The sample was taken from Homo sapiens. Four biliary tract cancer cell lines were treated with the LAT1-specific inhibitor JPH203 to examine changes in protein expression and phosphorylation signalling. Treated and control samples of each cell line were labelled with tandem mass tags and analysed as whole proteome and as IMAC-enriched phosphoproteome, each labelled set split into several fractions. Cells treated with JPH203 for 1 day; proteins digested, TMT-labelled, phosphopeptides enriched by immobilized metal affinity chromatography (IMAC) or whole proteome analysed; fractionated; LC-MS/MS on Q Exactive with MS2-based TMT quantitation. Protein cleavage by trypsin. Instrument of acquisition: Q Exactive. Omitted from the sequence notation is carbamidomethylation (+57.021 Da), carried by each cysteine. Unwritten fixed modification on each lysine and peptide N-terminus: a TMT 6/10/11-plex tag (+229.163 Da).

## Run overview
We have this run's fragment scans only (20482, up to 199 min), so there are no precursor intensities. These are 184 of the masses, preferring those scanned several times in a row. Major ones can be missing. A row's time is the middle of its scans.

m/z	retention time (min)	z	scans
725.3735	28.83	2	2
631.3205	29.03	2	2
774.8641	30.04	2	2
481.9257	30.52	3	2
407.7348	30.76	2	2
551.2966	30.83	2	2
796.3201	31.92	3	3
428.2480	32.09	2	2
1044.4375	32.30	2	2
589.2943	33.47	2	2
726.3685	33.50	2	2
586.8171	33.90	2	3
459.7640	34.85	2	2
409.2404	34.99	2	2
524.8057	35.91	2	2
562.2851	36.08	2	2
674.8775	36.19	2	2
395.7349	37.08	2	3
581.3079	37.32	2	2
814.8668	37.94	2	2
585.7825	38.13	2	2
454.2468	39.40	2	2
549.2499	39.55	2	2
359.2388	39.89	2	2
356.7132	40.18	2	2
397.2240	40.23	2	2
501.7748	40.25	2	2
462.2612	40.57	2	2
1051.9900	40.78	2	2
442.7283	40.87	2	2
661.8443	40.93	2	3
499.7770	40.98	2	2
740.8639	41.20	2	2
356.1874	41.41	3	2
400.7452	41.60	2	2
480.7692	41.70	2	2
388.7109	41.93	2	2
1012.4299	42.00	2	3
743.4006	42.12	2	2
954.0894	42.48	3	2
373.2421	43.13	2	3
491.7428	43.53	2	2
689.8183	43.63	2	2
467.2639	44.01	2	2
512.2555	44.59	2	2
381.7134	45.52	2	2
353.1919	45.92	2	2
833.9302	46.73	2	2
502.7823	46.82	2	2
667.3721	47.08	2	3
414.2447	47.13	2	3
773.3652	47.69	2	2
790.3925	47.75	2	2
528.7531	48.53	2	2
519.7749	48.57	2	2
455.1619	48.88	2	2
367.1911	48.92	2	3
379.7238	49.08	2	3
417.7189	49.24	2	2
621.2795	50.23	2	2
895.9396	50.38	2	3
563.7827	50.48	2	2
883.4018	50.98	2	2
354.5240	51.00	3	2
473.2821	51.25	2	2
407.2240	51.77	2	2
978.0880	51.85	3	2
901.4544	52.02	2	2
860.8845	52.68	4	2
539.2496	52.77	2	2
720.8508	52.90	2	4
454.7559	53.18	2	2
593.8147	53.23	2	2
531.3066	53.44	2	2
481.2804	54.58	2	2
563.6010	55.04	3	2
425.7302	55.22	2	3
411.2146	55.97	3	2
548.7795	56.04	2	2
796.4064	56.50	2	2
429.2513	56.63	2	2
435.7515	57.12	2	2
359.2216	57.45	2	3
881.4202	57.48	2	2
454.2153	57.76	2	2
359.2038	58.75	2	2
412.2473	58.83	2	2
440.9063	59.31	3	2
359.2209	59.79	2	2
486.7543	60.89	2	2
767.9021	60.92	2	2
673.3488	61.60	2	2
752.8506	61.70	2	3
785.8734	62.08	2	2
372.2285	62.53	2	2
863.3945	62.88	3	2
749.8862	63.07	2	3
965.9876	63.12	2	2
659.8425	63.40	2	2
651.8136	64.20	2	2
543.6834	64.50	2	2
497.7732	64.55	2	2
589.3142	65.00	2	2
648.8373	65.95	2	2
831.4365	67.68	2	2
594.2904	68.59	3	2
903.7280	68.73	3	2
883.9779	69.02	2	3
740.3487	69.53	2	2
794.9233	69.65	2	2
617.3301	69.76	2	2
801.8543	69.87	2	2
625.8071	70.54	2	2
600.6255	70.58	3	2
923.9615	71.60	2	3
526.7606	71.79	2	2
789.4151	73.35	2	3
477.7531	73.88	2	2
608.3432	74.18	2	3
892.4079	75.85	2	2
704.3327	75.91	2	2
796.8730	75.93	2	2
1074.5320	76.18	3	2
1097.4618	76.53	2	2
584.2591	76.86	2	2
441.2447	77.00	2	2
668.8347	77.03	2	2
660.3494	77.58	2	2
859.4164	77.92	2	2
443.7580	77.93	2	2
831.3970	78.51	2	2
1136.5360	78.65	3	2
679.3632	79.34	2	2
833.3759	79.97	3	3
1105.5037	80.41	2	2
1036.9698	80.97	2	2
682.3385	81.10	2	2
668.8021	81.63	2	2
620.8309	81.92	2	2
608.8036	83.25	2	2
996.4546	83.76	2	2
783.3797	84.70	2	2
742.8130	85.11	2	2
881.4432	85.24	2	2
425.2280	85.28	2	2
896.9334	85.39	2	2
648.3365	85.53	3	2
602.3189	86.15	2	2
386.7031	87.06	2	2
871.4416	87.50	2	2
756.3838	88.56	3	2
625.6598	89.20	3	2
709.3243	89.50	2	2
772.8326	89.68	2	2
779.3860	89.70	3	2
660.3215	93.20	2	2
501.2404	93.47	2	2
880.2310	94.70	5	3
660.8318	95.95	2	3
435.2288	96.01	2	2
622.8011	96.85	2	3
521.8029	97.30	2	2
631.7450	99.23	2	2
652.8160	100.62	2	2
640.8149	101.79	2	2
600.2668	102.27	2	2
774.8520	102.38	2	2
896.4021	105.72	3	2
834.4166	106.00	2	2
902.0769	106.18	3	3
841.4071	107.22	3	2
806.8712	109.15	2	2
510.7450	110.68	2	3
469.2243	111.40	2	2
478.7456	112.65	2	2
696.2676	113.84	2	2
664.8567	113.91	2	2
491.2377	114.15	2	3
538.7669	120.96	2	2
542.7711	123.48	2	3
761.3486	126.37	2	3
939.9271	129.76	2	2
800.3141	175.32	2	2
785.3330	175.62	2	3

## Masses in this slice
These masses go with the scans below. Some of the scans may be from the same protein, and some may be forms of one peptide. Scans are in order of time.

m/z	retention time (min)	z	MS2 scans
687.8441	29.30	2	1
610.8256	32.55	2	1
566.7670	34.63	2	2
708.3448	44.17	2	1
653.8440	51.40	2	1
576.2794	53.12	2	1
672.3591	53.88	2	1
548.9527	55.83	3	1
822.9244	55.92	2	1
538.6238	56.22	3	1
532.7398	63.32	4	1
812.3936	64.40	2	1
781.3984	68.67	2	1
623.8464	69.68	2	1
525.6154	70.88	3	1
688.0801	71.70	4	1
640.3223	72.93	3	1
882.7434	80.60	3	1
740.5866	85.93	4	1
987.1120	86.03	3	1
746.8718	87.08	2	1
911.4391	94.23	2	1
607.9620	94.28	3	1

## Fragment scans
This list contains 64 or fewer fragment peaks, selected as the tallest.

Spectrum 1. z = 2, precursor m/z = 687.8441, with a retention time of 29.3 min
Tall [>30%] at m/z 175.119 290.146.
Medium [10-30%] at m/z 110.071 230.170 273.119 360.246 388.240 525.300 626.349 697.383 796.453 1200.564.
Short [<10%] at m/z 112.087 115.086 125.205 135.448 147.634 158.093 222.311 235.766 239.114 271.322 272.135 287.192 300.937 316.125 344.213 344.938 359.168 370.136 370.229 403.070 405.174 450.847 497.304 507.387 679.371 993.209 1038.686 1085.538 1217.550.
Ions assigned: 110.071 -> Imm-H; 112.087 -> Imm-R-17; 158.093 -> y1-17; 175.119 -> y1; 230.170 -> whole tag; 239.114 -> internal-TH; 272.135 -> y2-18; 273.119 -> y2-17; 287.192 -> b1; 290.146 -> y2; 360.246 -> a2; 370.229 -> b2-18; 388.240 -> b2; 405.174 -> y3; 497.304 -> a3; 525.300 -> b3; 626.349 -> b4; 679.371 -> b5-18; 697.383 -> b5; 796.453 -> b6; 1085.538 -> b9; 1200.564 -> b10
Proposed sequence: GTHTAVSSN[Deamidated]DR, probability 99%
From: Endoplasmic reticulum aminopeptidase 1 (ERAP1, Q9NZ08)

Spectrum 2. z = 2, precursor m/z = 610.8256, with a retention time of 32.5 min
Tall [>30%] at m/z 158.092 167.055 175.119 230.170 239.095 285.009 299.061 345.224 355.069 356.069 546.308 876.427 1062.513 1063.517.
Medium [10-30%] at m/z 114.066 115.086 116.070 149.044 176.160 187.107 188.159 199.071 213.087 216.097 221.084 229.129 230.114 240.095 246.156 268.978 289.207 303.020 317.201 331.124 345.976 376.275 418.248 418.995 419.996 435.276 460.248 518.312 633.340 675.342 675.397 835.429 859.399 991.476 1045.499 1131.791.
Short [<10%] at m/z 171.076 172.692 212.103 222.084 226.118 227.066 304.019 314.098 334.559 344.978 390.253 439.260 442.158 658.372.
Ions assigned: 158.092 -> y1-17; 175.119 -> y1; 229.129 -> y2-17; 230.170 -> whole tag; 246.156 -> y2; 289.207 -> a1; 317.201 -> b1; 331.124 -> internal-SQD; 345.224 -> y3; 390.253 -> a2; 418.248 -> b2; 460.248 -> y4; 518.312 -> a3; 546.308 -> b3; 633.340 -> b4; 675.342 -> y6; 859.399 -> b6-17; 876.427 -> b6
Proposed sequence: STQSQDVAR, probability 99%
From: Bone morphogenetic protein 6 (BMP6, P22004)

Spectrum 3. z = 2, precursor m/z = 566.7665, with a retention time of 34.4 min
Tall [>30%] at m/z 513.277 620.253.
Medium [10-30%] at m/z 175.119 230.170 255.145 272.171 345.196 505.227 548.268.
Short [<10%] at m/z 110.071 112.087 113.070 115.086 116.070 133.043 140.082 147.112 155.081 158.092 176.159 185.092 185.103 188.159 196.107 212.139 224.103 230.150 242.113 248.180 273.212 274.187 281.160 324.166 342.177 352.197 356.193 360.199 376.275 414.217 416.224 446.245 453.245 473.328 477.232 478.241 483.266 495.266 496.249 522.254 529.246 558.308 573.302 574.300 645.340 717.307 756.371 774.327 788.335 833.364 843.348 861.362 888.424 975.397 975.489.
Ions assigned: 112.087 -> Imm-R-17; 133.043 -> Imm-C(cam); 155.081 -> internal-PG; 158.092 -> y1-17; 175.119 -> y1; 185.092 -> internal-SP; 224.103 -> internal-PGS-18; 230.170 -> whole tag; 242.113 -> internal-PGS; 255.145 -> y2-17; 272.171 -> y2; 342.177 -> y3-17; 345.196 -> b1; 416.224 -> y4; 477.232 -> a2; 495.266 -> y5-18; 496.249 -> y5-17; 505.227 -> b2; 513.277 -> y5; 620.253 -> b3; 717.307 -> b4; 774.327 -> b5; 788.335 -> y7; 833.364 -> a6; 843.348 -> b6-18; 861.362 -> b6
Proposed sequence: DCDPGSPR, probability 99%
From: Vigilin (HDLBP, Q00341)

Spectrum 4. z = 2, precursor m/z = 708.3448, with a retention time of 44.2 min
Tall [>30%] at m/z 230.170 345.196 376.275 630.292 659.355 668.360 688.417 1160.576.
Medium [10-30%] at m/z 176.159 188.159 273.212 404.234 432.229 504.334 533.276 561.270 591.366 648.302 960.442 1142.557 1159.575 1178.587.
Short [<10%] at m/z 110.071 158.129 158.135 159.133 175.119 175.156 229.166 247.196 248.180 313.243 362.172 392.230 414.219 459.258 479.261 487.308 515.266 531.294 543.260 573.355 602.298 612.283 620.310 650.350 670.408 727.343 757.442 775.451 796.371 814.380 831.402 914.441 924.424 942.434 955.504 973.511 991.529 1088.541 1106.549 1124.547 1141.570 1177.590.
Ions assigned: 230.170 -> whole tag; 345.196 -> b1; 376.275 -> y1; 404.234 -> a2; 414.219 -> b2-18; 432.229 -> b2; 487.308 -> y2-17; 504.334 -> y2; 533.276 -> a3; 543.260 -> b3-18; 561.270 -> b3; 573.355 -> y3-18; 591.366 -> y3; 630.292 -> b4-98; 659.355 -> prec-98^2+; 670.408 -> y4-18; 688.417 -> y4; 727.343 -> b5-98; 757.442 -> y5-98; 814.380 -> b6-98; 942.434 -> b7-98; 973.511 -> y7-98
Proposed sequence: DSES[Phospho]PSQK, probability 99%
From: Treacle protein (TCOF1, Q13428)

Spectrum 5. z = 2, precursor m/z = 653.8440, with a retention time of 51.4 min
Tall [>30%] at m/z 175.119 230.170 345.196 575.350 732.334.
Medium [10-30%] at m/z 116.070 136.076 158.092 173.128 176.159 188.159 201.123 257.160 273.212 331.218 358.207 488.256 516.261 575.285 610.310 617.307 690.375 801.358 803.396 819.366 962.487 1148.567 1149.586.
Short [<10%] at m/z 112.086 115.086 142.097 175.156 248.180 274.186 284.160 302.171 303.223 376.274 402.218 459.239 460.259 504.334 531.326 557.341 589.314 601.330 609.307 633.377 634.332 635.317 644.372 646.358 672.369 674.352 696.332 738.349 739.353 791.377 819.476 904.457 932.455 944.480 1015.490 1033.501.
Ions assigned: 112.086 -> Imm-R-17; 158.092 -> y1-17; 173.128 -> internal-SI-28; 175.119 -> y1; 201.123 -> internal-SI; 230.170 -> whole tag; 257.160 -> y2-17; 274.186 -> y2; 284.160 -> internal-SIT-18; 302.171 -> internal-SIT; 345.196 -> b1; 358.207 -> y3-17; 402.218 -> b2; 459.239 -> b3; 516.261 -> b4; 557.341 -> y5-18; 575.350 -> y5; 589.314 -> a5; 617.307 -> b5; 672.369 -> y6-18; 690.375 -> y6; 732.334 -> b6; 791.377 -> a7; 801.358 -> b7-18; 819.366 -> b7; 904.457 -> a8; 932.455 -> b8; 944.480 -> y10-18; 962.487 -> y10; 1015.490 -> b9-18; 1033.501 -> b9
Proposed sequence: DGGGTN[Deamidated]SITVR, probability 99%
From: Multidrug resistance-associated protein 1 (ABCC1, P33527)

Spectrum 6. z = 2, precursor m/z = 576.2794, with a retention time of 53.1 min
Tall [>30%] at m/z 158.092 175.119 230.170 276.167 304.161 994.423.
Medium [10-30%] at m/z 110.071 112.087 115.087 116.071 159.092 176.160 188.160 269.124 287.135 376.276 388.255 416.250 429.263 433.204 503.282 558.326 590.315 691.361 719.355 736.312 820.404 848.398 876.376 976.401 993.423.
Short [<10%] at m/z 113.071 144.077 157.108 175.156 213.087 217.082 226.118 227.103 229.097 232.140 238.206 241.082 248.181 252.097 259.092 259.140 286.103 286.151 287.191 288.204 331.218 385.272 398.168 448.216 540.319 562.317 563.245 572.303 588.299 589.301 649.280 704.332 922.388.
Ions assigned: 112.087 -> Imm-R-17; 157.108 -> y1-18; 158.092 -> y1-17; 159.092 -> Imm-W; 175.119 -> y1; 230.170 -> whole tag; 286.151 -> y2-18; 287.135 -> y2-17; 304.161 -> y2; 388.255 -> a1; 416.250 -> b1; 433.204 -> y3; 503.282 -> b2; 562.317 -> a3; 572.303 -> b3-18; 590.315 -> b3; 649.280 -> y5; 691.361 -> a4; 719.355 -> b4; 736.312 -> y6; 820.404 -> a5; 848.398 -> b5
Proposed sequence: WSSEEER, probability 99%
From: Solute carrier family 49 member 4 (SLC49A4, Q96SL1)

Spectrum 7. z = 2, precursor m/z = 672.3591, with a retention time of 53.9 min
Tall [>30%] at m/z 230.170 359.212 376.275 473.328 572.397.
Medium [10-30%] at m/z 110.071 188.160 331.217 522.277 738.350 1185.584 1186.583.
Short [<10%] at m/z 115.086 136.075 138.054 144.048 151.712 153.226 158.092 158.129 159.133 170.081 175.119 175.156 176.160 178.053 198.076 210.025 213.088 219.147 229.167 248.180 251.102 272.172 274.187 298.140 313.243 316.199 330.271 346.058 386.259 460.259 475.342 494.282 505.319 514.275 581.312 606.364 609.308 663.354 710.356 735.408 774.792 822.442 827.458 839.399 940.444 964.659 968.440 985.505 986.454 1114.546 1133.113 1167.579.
Ions assigned: 136.075 -> Imm-Y; 230.170 -> whole tag; 331.217 -> a1; 359.212 -> b1; 376.275 -> y1; 494.282 -> a2; 505.319 -> y2; 522.277 -> b2; 581.312 -> a3; 606.364 -> y3; 609.308 -> b3; 663.354 -> prec-18^2+; 710.356 -> a4; 735.408 -> y4; 738.350 -> b4; 822.442 -> y5; 839.399 -> b5; 940.444 -> a6; 968.440 -> b6; 985.505 -> y6
Proposed sequence: EYSETEK, probability 99%
From: Multidrug resistance-associated protein 1 (ABCC1, P33527)

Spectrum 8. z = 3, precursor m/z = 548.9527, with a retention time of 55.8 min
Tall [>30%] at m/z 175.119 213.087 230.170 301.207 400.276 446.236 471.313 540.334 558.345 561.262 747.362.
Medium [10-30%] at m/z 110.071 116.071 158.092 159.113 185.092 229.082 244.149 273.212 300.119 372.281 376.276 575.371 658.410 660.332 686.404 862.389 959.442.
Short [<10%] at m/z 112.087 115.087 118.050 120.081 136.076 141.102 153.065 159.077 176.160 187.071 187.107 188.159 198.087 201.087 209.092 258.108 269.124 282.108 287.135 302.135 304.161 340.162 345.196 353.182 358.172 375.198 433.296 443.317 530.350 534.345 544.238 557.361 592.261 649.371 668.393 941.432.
Ions assigned: 112.087 -> Imm-R-17; 158.092 -> y1-17; 159.077 -> internal-AS; 159.113 -> internal-SV-28; 175.119 -> y1; 185.092 -> internal-PD-28; 187.071 -> internal-DA; 187.107 -> internal-SV; 201.087 -> internal-AE; 213.087 -> internal-PD; 230.170 -> whole tag; 258.108 -> internal-DAA; 273.212 -> a1; 282.108 -> internal-PDS-18; 287.135 -> y2-17; 300.119 -> internal-PDS; 301.207 -> b1; 302.135 -> internal-DSV; 304.161 -> y2; 358.172 -> y3-17; 372.281 -> a2; 375.198 -> y3; 400.276 -> b2; 443.317 -> a3; 446.236 -> y4; 471.313 -> b3; 530.350 -> a4; 540.334 -> b4-18; 544.238 -> y5-17; 558.345 -> b4; 561.262 -> y5; 658.410 -> a5; 660.332 -> y6; 668.393 -> b5-18; 686.404 -> b5; 747.362 -> y7; 862.389 -> y8; 941.432 -> y9-18; 959.442 -> y9
Proposed sequence: AVASQPDSVDAAER, probability 99%
From: 4'-phosphopantetheine phosphatase (PANK4, Q9NVE7)

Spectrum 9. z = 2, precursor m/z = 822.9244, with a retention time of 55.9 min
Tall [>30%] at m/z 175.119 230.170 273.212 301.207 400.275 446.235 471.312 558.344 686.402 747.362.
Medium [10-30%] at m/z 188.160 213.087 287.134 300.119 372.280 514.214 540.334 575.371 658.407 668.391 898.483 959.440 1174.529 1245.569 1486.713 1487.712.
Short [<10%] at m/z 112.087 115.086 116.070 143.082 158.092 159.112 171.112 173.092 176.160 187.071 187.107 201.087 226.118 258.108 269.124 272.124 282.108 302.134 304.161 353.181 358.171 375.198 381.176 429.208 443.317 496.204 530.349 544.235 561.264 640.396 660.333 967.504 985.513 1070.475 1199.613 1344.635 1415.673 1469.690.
The same neutral mass as scan 8, at another charge and at about the same time. Recurring here: scan 8's y1, y2, y3, y4, y5, y6, y7 and y9.
Ions assigned: 112.087 -> Imm-R-17; 115.086 -> internal-AA-28; 143.082 -> internal-AA; 158.092 -> y1-17; 159.112 -> internal-SV-28; 171.112 -> internal-VA; 173.092 -> internal-AE-28; 175.119 -> y1; 187.071 -> internal-DA; 187.107 -> internal-SV; 201.087 -> internal-AE; 213.087 -> internal-PD; 226.118 -> internal-QP; 230.170 -> whole tag; 258.108 -> internal-DAA; 272.124 -> internal-AAE; 273.212 -> a1; 282.108 -> internal-PDS-18; 287.134 -> y2-17; 300.119 -> internal-PDS; 301.207 -> b1; 302.134 -> internal-DSV; 304.161 -> y2; 358.171 -> y3-17; 372.280 -> a2; 375.198 -> y3; 400.275 -> b2; 429.208 -> y4-17; 443.317 -> a3; 446.235 -> y4; 471.312 -> b3; 514.214 -> internal-PDSVD; 530.349 -> a4; 540.334 -> b4-18; 544.235 -> y5-17; 558.344 -> b4; 561.264 -> y5; 658.407 -> a5; 660.333 -> y6; 668.391 -> b5-18; 686.402 -> b5; 747.362 -> y7; 898.483 -> b7; 959.440 -> y9; 967.504 -> b8-18; 985.513 -> b8; 1070.475 -> y10-17; 1174.529 -> y11; 1199.613 -> b10; 1245.569 -> y12; 1344.635 -> y13
Proposed sequence: AVASQPDSVDAAER, probability 99%
From: 4'-phosphopantetheine phosphatase (PANK4, Q9NVE7)

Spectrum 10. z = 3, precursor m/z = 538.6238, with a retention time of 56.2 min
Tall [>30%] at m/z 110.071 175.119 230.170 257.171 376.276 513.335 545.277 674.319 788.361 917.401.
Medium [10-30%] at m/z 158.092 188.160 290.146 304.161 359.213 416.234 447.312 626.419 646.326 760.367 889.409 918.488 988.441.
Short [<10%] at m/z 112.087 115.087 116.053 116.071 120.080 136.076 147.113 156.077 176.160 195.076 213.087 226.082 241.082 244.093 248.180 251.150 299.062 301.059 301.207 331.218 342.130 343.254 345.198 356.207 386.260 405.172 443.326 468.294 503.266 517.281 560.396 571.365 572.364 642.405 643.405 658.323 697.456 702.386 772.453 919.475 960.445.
Ions assigned: 110.071 -> Imm-H; 226.082 -> internal-EN-18; 230.170 -> whole tag; 244.093 -> internal-EN; 251.150 -> internal-LH; 257.171 -> y2^2+; 331.218 -> a1; 359.213 -> b1; 376.276 -> y1; 416.234 -> b2; 513.335 -> y2; 517.281 -> a3; 545.277 -> b3; 626.419 -> y3; 646.326 -> a4; 674.319 -> b4; 697.456 -> y4; 760.367 -> a5; 788.361 -> b5; 889.409 -> a6; 917.401 -> b6; 960.445 -> a7; 988.441 -> b7
Proposed sequence: EGEENEALHK, probability 99%
From: Ubiquitin carboxyl-terminal hydrolase 48 (USP48, Q86UV5)

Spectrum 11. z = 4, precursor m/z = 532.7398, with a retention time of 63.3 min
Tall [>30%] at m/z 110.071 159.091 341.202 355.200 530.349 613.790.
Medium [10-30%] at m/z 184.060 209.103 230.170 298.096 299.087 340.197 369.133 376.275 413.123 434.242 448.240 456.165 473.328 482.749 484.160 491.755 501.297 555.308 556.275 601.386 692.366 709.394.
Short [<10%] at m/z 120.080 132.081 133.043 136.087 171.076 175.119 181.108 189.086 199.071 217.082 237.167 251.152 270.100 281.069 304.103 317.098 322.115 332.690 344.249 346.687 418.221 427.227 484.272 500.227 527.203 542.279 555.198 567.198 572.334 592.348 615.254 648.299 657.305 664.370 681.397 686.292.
Ions assigned: 110.071 -> Imm-H; 133.043 -> Imm-C(cam); 159.091 -> Imm-W; 181.108 -> internal-AH-28; 189.086 -> internal-SE-28; 199.071 -> internal-SE-18; 209.103 -> internal-AH; 217.082 -> internal-SE; 230.170 -> whole tag; 251.152 -> b2^2+; 270.100 -> internal-CH-28; 298.096 -> internal-CH; 340.197 -> y3; 346.687 -> b4-17^2+; 355.200 -> b4^2+; 369.133 -> internal-CHA; 413.123 -> internal-DCH; 448.240 -> b5^2+; 482.749 -> b6-18^2+; 484.160 -> internal-ADCH; 484.272 -> b2-17; 491.755 -> b6^2+; 500.227 -> y4; 501.297 -> b2; 555.308 -> b3-17; 556.275 -> b7^2+; 572.334 -> b3; 613.790 -> b8^2+; 615.254 -> y5; 648.299 -> b9-18^2+; 657.305 -> b9^2+; 681.397 -> a4; 686.292 -> y6; 692.366 -> b4-17; 709.394 -> b4
Proposed sequence: RDAHWSEDSEADCHAL, probability 99%
From: ADP-ribose pyrophosphatase, mitochondrial (NUDT9, Q9BW91)

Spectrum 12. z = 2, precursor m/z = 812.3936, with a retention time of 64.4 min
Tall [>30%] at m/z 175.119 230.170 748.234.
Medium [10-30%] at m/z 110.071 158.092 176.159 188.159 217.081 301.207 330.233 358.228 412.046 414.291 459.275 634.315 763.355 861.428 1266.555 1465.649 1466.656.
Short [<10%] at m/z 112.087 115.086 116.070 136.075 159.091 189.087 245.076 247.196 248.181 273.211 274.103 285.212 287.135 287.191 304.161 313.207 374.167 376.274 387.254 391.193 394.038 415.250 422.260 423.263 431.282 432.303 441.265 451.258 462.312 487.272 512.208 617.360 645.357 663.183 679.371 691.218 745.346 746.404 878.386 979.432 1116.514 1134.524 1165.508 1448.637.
Ions assigned: 112.087 -> Imm-R-17; 158.092 -> y1-17; 159.091 -> Imm-W; 175.119 -> y1; 189.087 -> internal-TD-28; 217.081 -> internal-TD; 230.170 -> whole tag; 245.076 -> internal-DE; 274.103 -> internal-EGS; 287.135 -> y2-17; 304.161 -> y2; 330.233 -> a1; 358.228 -> b1; 374.167 -> y3-17; 391.193 -> y3; 431.282 -> a2; 441.265 -> b2-18; 459.275 -> b2; 617.360 -> a3; 634.315 -> y6; 645.357 -> b3; 745.346 -> y7-18; 746.404 -> b4; 763.355 -> y7; 861.428 -> b5; 878.386 -> y8; 979.432 -> y9; 1116.514 -> b8-18; 1134.524 -> b8; 1165.508 -> y10; 1266.555 -> y11
Proposed sequence: QTWTDEGSVSER, probability 99%
From: Endoplasmic reticulum aminopeptidase 1 (ERAP1, Q9NZ08)

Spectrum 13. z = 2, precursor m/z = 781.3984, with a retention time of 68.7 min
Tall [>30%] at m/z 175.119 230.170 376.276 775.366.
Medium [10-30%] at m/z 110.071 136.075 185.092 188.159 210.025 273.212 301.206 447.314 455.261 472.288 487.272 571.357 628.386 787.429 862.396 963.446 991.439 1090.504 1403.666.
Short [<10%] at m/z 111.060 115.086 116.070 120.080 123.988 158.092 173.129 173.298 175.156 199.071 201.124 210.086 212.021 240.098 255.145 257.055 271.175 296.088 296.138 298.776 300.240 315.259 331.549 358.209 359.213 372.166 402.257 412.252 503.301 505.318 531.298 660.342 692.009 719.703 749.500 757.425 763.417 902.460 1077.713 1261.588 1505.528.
Ions assigned: 158.092 -> y1-17; 173.129 -> internal-SI-28; 175.119 -> y1; 185.092 -> internal-PS; 201.124 -> internal-SI; 230.170 -> whole tag; 271.175 -> y2-17; 273.212 -> a1; 301.206 -> b1; 358.209 -> y3-17; 402.257 -> b2; 455.261 -> y4-17; 472.288 -> y4; 503.301 -> a3; 531.298 -> b3; 571.357 -> y5; 660.342 -> b4; 775.366 -> b5; 787.429 -> y7; 862.396 -> b6; 902.460 -> y8; 963.446 -> a7; 991.439 -> b7; 1090.504 -> b8; 1261.588 -> y11
Proposed sequence: ATEEDSQ[Deamidated]VPSIR, probability 99%
From: Polypeptide N-acetylgalactosaminyltransferase 1 (GALNT1, Q10472)

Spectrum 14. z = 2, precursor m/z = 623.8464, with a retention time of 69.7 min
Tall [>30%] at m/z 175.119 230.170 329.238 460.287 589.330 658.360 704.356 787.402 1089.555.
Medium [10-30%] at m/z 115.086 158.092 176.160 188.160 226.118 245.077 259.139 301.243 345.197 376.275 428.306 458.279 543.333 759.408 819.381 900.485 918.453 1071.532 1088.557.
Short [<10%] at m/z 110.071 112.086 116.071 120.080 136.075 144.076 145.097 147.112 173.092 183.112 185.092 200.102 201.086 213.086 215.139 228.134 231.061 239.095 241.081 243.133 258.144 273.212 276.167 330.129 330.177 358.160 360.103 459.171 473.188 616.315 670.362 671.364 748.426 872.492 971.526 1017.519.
Ions assigned: 112.086 -> Imm-R-17; 145.097 -> internal-AT-28; 158.092 -> y1-17; 173.092 -> internal-AT; 175.119 -> y1; 215.139 -> internal-EL-28; 230.170 -> whole tag; 231.061 -> internal-DD; 243.133 -> internal-EL; 245.077 -> internal-DE; 259.139 -> y2-17; 276.167 -> y2; 301.243 -> a1; 329.238 -> b1; 330.129 -> internal-VDD; 330.177 -> y3-17; 358.160 -> internal-DEL; 360.103 -> internal-DDE; 428.306 -> b2; 459.171 -> internal-VDDE; 460.287 -> y4; 473.188 -> internal-DDEL; 543.333 -> b3; 589.330 -> y5; 658.360 -> b4; 704.356 -> y6; 759.408 -> a5; 787.402 -> b5; 819.381 -> y7; 872.492 -> a6; 900.485 -> b6; 918.453 -> y8; 971.526 -> b7
Proposed sequence: VVDDELATR, probability 99%
From: Pyruvate dehydrogenase protein X component, mitochondrial (PDHX, O00330)

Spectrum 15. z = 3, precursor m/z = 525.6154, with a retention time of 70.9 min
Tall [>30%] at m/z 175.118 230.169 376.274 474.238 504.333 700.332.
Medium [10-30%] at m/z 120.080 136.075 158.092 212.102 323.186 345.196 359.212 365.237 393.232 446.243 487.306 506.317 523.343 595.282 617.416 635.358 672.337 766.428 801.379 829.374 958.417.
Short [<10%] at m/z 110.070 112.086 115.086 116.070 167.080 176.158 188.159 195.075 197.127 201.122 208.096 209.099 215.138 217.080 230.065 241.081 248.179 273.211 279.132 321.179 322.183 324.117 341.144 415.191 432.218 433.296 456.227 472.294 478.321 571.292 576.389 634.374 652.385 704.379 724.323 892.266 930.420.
Ions assigned: 230.169 -> whole tag; 345.196 -> b1; 376.274 -> y1; 446.243 -> a2; 456.227 -> b2-18; 474.238 -> b2; 487.306 -> y2-17; 504.333 -> y2; 571.292 -> b3; 617.416 -> y3; 672.337 -> a4; 700.332 -> b4; 801.379 -> a5; 829.374 -> b5; 930.420 -> a6; 958.417 -> b6
Proposed sequence: DEPEEELQK, probability 99%
From: Treacle protein (TCOF1, Q13428)
Likely also present: YLESEEYQER/3 at m/z 525.59, with 175.118 -> y1; 432.218 -> y3; 506.317 -> b2; 595.282 -> y4; 635.358 -> b3; 724.323 -> y5

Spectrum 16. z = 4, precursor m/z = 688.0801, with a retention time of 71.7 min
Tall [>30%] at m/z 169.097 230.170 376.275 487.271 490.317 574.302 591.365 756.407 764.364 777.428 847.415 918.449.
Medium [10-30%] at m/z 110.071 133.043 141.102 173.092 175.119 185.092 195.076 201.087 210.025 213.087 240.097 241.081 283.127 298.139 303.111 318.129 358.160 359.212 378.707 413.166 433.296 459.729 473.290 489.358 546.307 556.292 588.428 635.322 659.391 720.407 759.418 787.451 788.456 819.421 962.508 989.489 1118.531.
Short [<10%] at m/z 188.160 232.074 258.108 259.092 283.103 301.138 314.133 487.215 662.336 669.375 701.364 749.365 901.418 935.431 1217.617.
Ions assigned: 133.043 -> Imm-C(cam); 141.102 -> internal-PA-28; 169.097 -> internal-PA; 173.092 -> internal-AE-28; 201.087 -> internal-AE; 230.170 -> whole tag; 232.074 -> internal-CA; 240.097 -> internal-EQ-18; 241.081 -> internal-EE-18; 258.108 -> internal-EQ; 259.092 -> internal-EE; 298.139 -> internal-PAE; 303.111 -> internal-CAA; 359.212 -> b1; 376.275 -> y1; 413.166 -> internal-PAED; 473.290 -> y2-17; 487.271 -> b2; 490.317 -> y2; 546.307 -> a3; 556.292 -> b3-18; 574.302 -> b3; 591.365 -> y3; 669.375 -> b4-18; 720.407 -> y4; 759.418 -> y5-18; 777.428 -> y5; 819.421 -> a5; 847.415 -> b5; 901.418 -> b6-17; 918.449 -> b6; 962.508 -> y7; 989.489 -> b7; 1118.531 -> b8
Proposed sequence: EQSICAAEEQPAEDGQGETNK, probability 99%
From: Translocation protein SEC63 homolog (SEC63, Q9UGP8)

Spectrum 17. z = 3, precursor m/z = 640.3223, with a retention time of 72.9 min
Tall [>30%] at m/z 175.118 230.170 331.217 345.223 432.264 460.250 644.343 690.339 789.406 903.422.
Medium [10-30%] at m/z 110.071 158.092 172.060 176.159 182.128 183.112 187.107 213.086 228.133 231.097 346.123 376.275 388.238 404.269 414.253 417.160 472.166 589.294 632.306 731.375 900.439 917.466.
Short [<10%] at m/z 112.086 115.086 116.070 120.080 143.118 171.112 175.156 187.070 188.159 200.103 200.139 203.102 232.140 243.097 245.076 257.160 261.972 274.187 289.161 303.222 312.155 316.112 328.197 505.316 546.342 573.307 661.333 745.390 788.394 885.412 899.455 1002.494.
Ions assigned: 112.086 -> Imm-R-17; 143.118 -> internal-AV-28; 158.092 -> y1-17; 171.112 -> internal-AV; 175.118 -> y1; 187.070 -> internal-DA; 200.139 -> internal-VQ-28; 203.102 -> internal-TE-28; 213.086 -> internal-PN[Deamidated]; 228.133 -> internal-VQ; 230.170 -> whole tag; 231.097 -> internal-TE; 245.076 -> internal-ED; 257.160 -> y2-17; 274.187 -> y2; 303.222 -> a1; 316.112 -> internal-EDA; 328.197 -> y3-17; 331.217 -> b1; 345.223 -> y3; 346.123 -> internal-TED; 404.269 -> a2; 414.253 -> b2-18; 417.160 -> internal-TEDA; 432.264 -> b2; 460.250 -> y4; 472.166 -> internal-PN[Deamidated]SGD; 589.294 -> y5; 644.343 -> b4; 690.339 -> y6; 731.375 -> b5; 788.394 -> b6; 789.406 -> y7; 885.412 -> b7-18; 899.455 -> y8-18; 900.439 -> y8-17; 903.422 -> b7; 917.466 -> y8; 1002.494 -> b8
Proposed sequence: TTPN[Deamidated]SGDVQVTEDAVR, probability 98%
From: General transcription factor IIF subunit 1 (GTF2F1, P35269)

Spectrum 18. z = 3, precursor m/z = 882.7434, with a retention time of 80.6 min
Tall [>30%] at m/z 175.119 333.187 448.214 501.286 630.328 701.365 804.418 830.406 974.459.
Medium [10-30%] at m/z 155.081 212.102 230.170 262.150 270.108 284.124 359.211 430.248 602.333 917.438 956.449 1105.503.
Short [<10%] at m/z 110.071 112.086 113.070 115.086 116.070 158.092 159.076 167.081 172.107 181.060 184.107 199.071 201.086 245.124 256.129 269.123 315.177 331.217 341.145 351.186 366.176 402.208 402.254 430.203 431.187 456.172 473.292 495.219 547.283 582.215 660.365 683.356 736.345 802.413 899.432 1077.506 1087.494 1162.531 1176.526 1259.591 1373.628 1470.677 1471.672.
Ions assigned: -
Proposed sequence: no reliable match

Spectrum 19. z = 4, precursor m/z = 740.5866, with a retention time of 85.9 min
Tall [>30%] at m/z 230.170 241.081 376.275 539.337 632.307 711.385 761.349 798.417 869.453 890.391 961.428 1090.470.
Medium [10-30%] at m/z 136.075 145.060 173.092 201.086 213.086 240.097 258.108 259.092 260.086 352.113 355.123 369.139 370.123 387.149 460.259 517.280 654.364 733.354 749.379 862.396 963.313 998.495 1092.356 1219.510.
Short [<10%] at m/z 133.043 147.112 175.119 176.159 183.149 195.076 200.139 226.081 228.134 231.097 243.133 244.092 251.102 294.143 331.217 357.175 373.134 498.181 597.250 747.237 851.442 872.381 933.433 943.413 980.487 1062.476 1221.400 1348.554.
Ions assigned: 136.075 -> Imm-Y; 145.060 -> internal-SG; 173.092 -> internal-EA-28; 200.139 -> internal-NL-28; 201.086 -> internal-EA; 226.081 -> internal-EN-18; 228.134 -> internal-NL; 230.170 -> whole tag; 231.097 -> internal-EE-28; 240.097 -> internal-EQ-18; 241.081 -> internal-EE-18; 243.133 -> internal-LE; 244.092 -> internal-EN; 258.108 -> internal-EQ; 259.092 -> internal-EE; 260.086 -> internal-SGD; 331.217 -> b1; 355.123 -> internal-EEN-18; 357.175 -> internal-ENL; 369.139 -> internal-EEQ-18; 373.134 -> internal-EEN; 376.275 -> y1; 387.149 -> internal-EEQ; 460.259 -> b2; 517.280 -> b3; 539.337 -> y2; 632.307 -> b4; 654.364 -> y3; 711.385 -> y4; 733.354 -> y11-18^2+; 761.349 -> b5; 798.417 -> y5; 851.442 -> y6-18; 862.396 -> y13-17^2+; 869.453 -> y6; 872.381 -> b6-18; 890.391 -> b6; 933.433 -> a7; 943.413 -> b7-18; 961.428 -> b7; 980.487 -> y7-18; 998.495 -> y7; 1062.476 -> a8; 1090.470 -> b8; 1219.510 -> b9; 1348.554 -> b10
Proposed sequence: TEGDEEAEEEQEENLEASGDYK, probability 99%
From: X-ray repair cross-complementing protein 6 (XRCC6, P12956)

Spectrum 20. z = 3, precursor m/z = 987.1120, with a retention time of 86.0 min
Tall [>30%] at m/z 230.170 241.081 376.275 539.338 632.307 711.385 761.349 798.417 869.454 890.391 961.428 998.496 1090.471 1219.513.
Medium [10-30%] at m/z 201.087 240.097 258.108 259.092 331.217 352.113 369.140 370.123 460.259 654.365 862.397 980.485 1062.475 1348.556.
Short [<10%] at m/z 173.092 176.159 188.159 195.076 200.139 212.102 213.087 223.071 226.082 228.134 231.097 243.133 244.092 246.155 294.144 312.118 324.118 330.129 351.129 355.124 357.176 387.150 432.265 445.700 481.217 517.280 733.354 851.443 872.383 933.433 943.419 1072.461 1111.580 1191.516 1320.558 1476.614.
Same neutral mass as scan 19, at another charge and at about the same time. Shared peaks include that scan's b10, y1, y2, y3, y4, y5, y6 and y7.
Ions assigned: 173.092 -> internal-EA-28; 200.139 -> internal-NL-28; 201.087 -> internal-EA; 226.082 -> internal-EN-18; 228.134 -> internal-NL; 230.170 -> whole tag; 231.097 -> internal-EE-28; 240.097 -> internal-EQ-18; 241.081 -> internal-EE-18; 243.133 -> internal-LE; 244.092 -> internal-EN; 258.108 -> internal-EQ; 259.092 -> internal-EE; 312.118 -> internal-EEA-18; 330.129 -> internal-EEA; 331.217 -> b1; 357.176 -> internal-ENL; 369.140 -> internal-EEQ-18; 376.275 -> y1; 387.150 -> internal-EEQ; 432.265 -> a2; 460.259 -> b2; 517.280 -> b3; 539.338 -> y2; 632.307 -> b4; 654.365 -> y3; 711.385 -> y4; 733.354 -> y11-18^2+; 761.349 -> b5; 798.417 -> y5; 851.443 -> y6-18; 862.397 -> y13-17^2+; 869.454 -> y6; 872.383 -> b6-18; 890.391 -> b6; 933.433 -> a7; 943.419 -> b7-18; 961.428 -> b7; 980.485 -> y7-18; 998.496 -> y7; 1062.475 -> a8; 1072.461 -> b8-18; 1090.471 -> b8; 1111.580 -> y8; 1191.516 -> a9; 1219.513 -> b9; 1320.558 -> a10; 1348.556 -> b10; 1476.614 -> b11
Proposed sequence: TEGDEEAEEEQEENLEASGDYK, probability 99%
From: X-ray repair cross-complementing protein 6 (XRCC6, P12956)

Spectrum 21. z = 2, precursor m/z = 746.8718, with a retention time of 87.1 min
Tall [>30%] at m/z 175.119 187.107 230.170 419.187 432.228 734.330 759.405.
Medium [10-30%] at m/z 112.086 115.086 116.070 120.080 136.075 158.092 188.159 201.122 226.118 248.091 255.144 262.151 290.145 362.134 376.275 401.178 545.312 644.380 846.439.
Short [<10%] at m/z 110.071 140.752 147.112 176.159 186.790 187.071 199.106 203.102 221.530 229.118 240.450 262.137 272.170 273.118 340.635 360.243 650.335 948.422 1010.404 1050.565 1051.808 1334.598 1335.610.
Ions assigned: 112.086 -> Imm-R-17; 158.092 -> y1-17; 175.119 -> y1; 201.122 -> internal-SL; 229.118 -> internal-DI; 230.170 -> whole tag; 273.118 -> y2-17; 290.145 -> y2; 401.178 -> y3-18; 419.187 -> y3; 432.228 -> b2; 545.312 -> b3; 644.380 -> b4; 734.330 -> y6; 759.405 -> b5; 846.439 -> b6; 948.422 -> y8
Proposed sequence: SDIVDSLDEDR, probability 99%
From: MICAL-like protein 2 (MICALL2, Q8IY33)

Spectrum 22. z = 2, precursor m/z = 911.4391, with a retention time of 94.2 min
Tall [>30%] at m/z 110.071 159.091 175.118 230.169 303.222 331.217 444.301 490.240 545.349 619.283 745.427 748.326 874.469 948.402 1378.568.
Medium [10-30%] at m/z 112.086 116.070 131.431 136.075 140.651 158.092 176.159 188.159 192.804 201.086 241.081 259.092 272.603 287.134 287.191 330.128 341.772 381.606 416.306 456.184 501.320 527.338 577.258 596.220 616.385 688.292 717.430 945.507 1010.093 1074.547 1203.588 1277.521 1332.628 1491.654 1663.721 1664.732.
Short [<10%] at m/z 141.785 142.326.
Ions assigned: 112.086 -> Imm-R-17; 158.092 -> y1-17; 159.091 -> Imm-W; 175.118 -> y1; 201.086 -> internal-AE; 230.169 -> whole tag; 241.081 -> internal-EE-18; 259.092 -> internal-EE; 287.134 -> y2-17; 303.222 -> a1; 330.128 -> internal-AEE; 331.217 -> b1; 416.306 -> a2; 444.301 -> b2; 490.240 -> y3; 527.338 -> b3-18; 545.349 -> b3; 616.385 -> b4; 619.283 -> y4; 717.430 -> a5; 745.427 -> b5; 748.326 -> y5; 874.469 -> b6; 945.507 -> b7; 948.402 -> y7; 1074.547 -> b8; 1203.588 -> b9; 1277.521 -> y10; 1332.628 -> b10; 1378.568 -> y11; 1491.654 -> y12
Proposed sequence: TLTAEEAEEEWER, probability 99%
From: General transcription factor IIF subunit 1 (GTF2F1, P35269)

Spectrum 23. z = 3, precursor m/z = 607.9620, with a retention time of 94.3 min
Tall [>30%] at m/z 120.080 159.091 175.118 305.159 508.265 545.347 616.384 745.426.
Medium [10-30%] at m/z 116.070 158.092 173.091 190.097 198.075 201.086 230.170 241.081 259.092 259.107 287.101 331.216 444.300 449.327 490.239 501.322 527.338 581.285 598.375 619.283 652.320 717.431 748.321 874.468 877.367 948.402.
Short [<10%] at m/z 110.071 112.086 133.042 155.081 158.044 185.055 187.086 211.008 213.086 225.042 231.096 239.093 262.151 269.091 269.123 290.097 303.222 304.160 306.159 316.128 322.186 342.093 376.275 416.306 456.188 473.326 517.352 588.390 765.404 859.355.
Same neutral mass as scan 22, in a different charge state and at about the same time. Shared peaks include scan 22's b4, b5, b6, y1, y3, y4, y5 and y7.
Ions assigned: 112.086 -> Imm-R-17; 155.081 -> internal-TA-18; 158.092 -> y1-17; 159.091 -> Imm-W; 173.091 -> internal-TA; 175.118 -> y1; 201.086 -> internal-AE; 230.170 -> whole tag; 231.096 -> internal-EE-28; 241.081 -> internal-EE-18; 259.092 -> internal-EE; 303.222 -> a1; 304.160 -> y2; 316.128 -> internal-EW; 331.216 -> b1; 416.306 -> a2; 444.300 -> b2; 490.239 -> y3; 517.352 -> a3; 527.338 -> b3-18; 545.347 -> b3; 588.390 -> a4; 598.375 -> b4-18; 616.384 -> b4; 619.283 -> y4; 717.431 -> a5; 745.426 -> b5; 748.321 -> y5; 859.355 -> y6-18; 874.468 -> b6; 877.367 -> y6; 948.402 -> y7
Proposed sequence: TLTAEEAEEEWER, probability 99%
From: General transcription factor IIF subunit 1 (GTF2F1, P35269)

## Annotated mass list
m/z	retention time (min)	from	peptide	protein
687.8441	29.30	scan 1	GTHTAVSSN[Deamidated]DR	ERAP1
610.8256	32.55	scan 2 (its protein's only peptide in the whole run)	STQSQDVAR	BMP6 (rests on one peptide)
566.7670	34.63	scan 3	DCDPGSPR	HDLBP
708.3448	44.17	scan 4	DSES[Phospho]PSQK	TCOF1
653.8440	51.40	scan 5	DGGGTN[Deamidated]SITVR	ABCC1
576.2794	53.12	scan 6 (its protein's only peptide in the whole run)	WSSEEER	SLC49A4 (rests on one peptide)
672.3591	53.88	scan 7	EYSETEK	ABCC1
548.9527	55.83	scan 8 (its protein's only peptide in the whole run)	AVASQPDSVDAAER	PANK4 (rests on one peptide)
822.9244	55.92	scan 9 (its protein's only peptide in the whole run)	AVASQPDSVDAAER	PANK4 (rests on one peptide)
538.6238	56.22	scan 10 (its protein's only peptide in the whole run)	EGEENEALHK	USP48 (rests on one peptide)
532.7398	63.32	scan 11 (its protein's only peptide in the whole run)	RDAHWSEDSEADCHAL	NUDT9 (rests on one peptide)
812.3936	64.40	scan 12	QTWTDEGSVSER	ERAP1
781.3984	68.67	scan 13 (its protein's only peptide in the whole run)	ATEEDSQ[Deamidated]VPSIR	GALNT1 (rests on one peptide)
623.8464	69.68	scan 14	VVDDELATR	PDHX
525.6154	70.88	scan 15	DEPEEELQK	TCOF1
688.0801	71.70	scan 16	EQSICAAEEQPAEDGQGETNK	SEC63
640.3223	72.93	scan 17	TTPN[Deamidated]SGDVQVTEDAVR	GTF2F1
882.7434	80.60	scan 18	unknown	-
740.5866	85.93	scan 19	TEGDEEAEEEQEENLEASGDYK	XRCC6
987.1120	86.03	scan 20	TEGDEEAEEEQEENLEASGDYK	XRCC6
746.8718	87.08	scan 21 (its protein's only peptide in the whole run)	SDIVDSLDEDR	MICALL2 (rests on one peptide)
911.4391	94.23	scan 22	TLTAEEAEEEWER	GTF2F1
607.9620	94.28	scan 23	TLTAEEAEEEWER	GTF2F1

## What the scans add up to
- Scans 1 and 12: 2 peptides of Endoplasmic reticulum aminopeptidase 1 (ERAP1, Q9NZ08). These scans cover residues 626-636 and 714-725 of its 941 residues.
- Scans 4 and 15: 2 peptides of Treacle protein (TCOF1, Q13428). These scans cover residues 1415-1423 and 1468-1475 of its 1488 residues.
- Scans 5 and 7: 2 peptides of Multidrug resistance-associated protein 1 (ABCC1, P33527). These scans cover residues 637-647 and 1266-1272 of its 1531 residues.
- Scans 17, 22 and 23: 2 peptides of General transcription factor IIF subunit 1 (GTF2F1, P35269). These scans cover residues 154-166 and 445-460 of its 517 residues.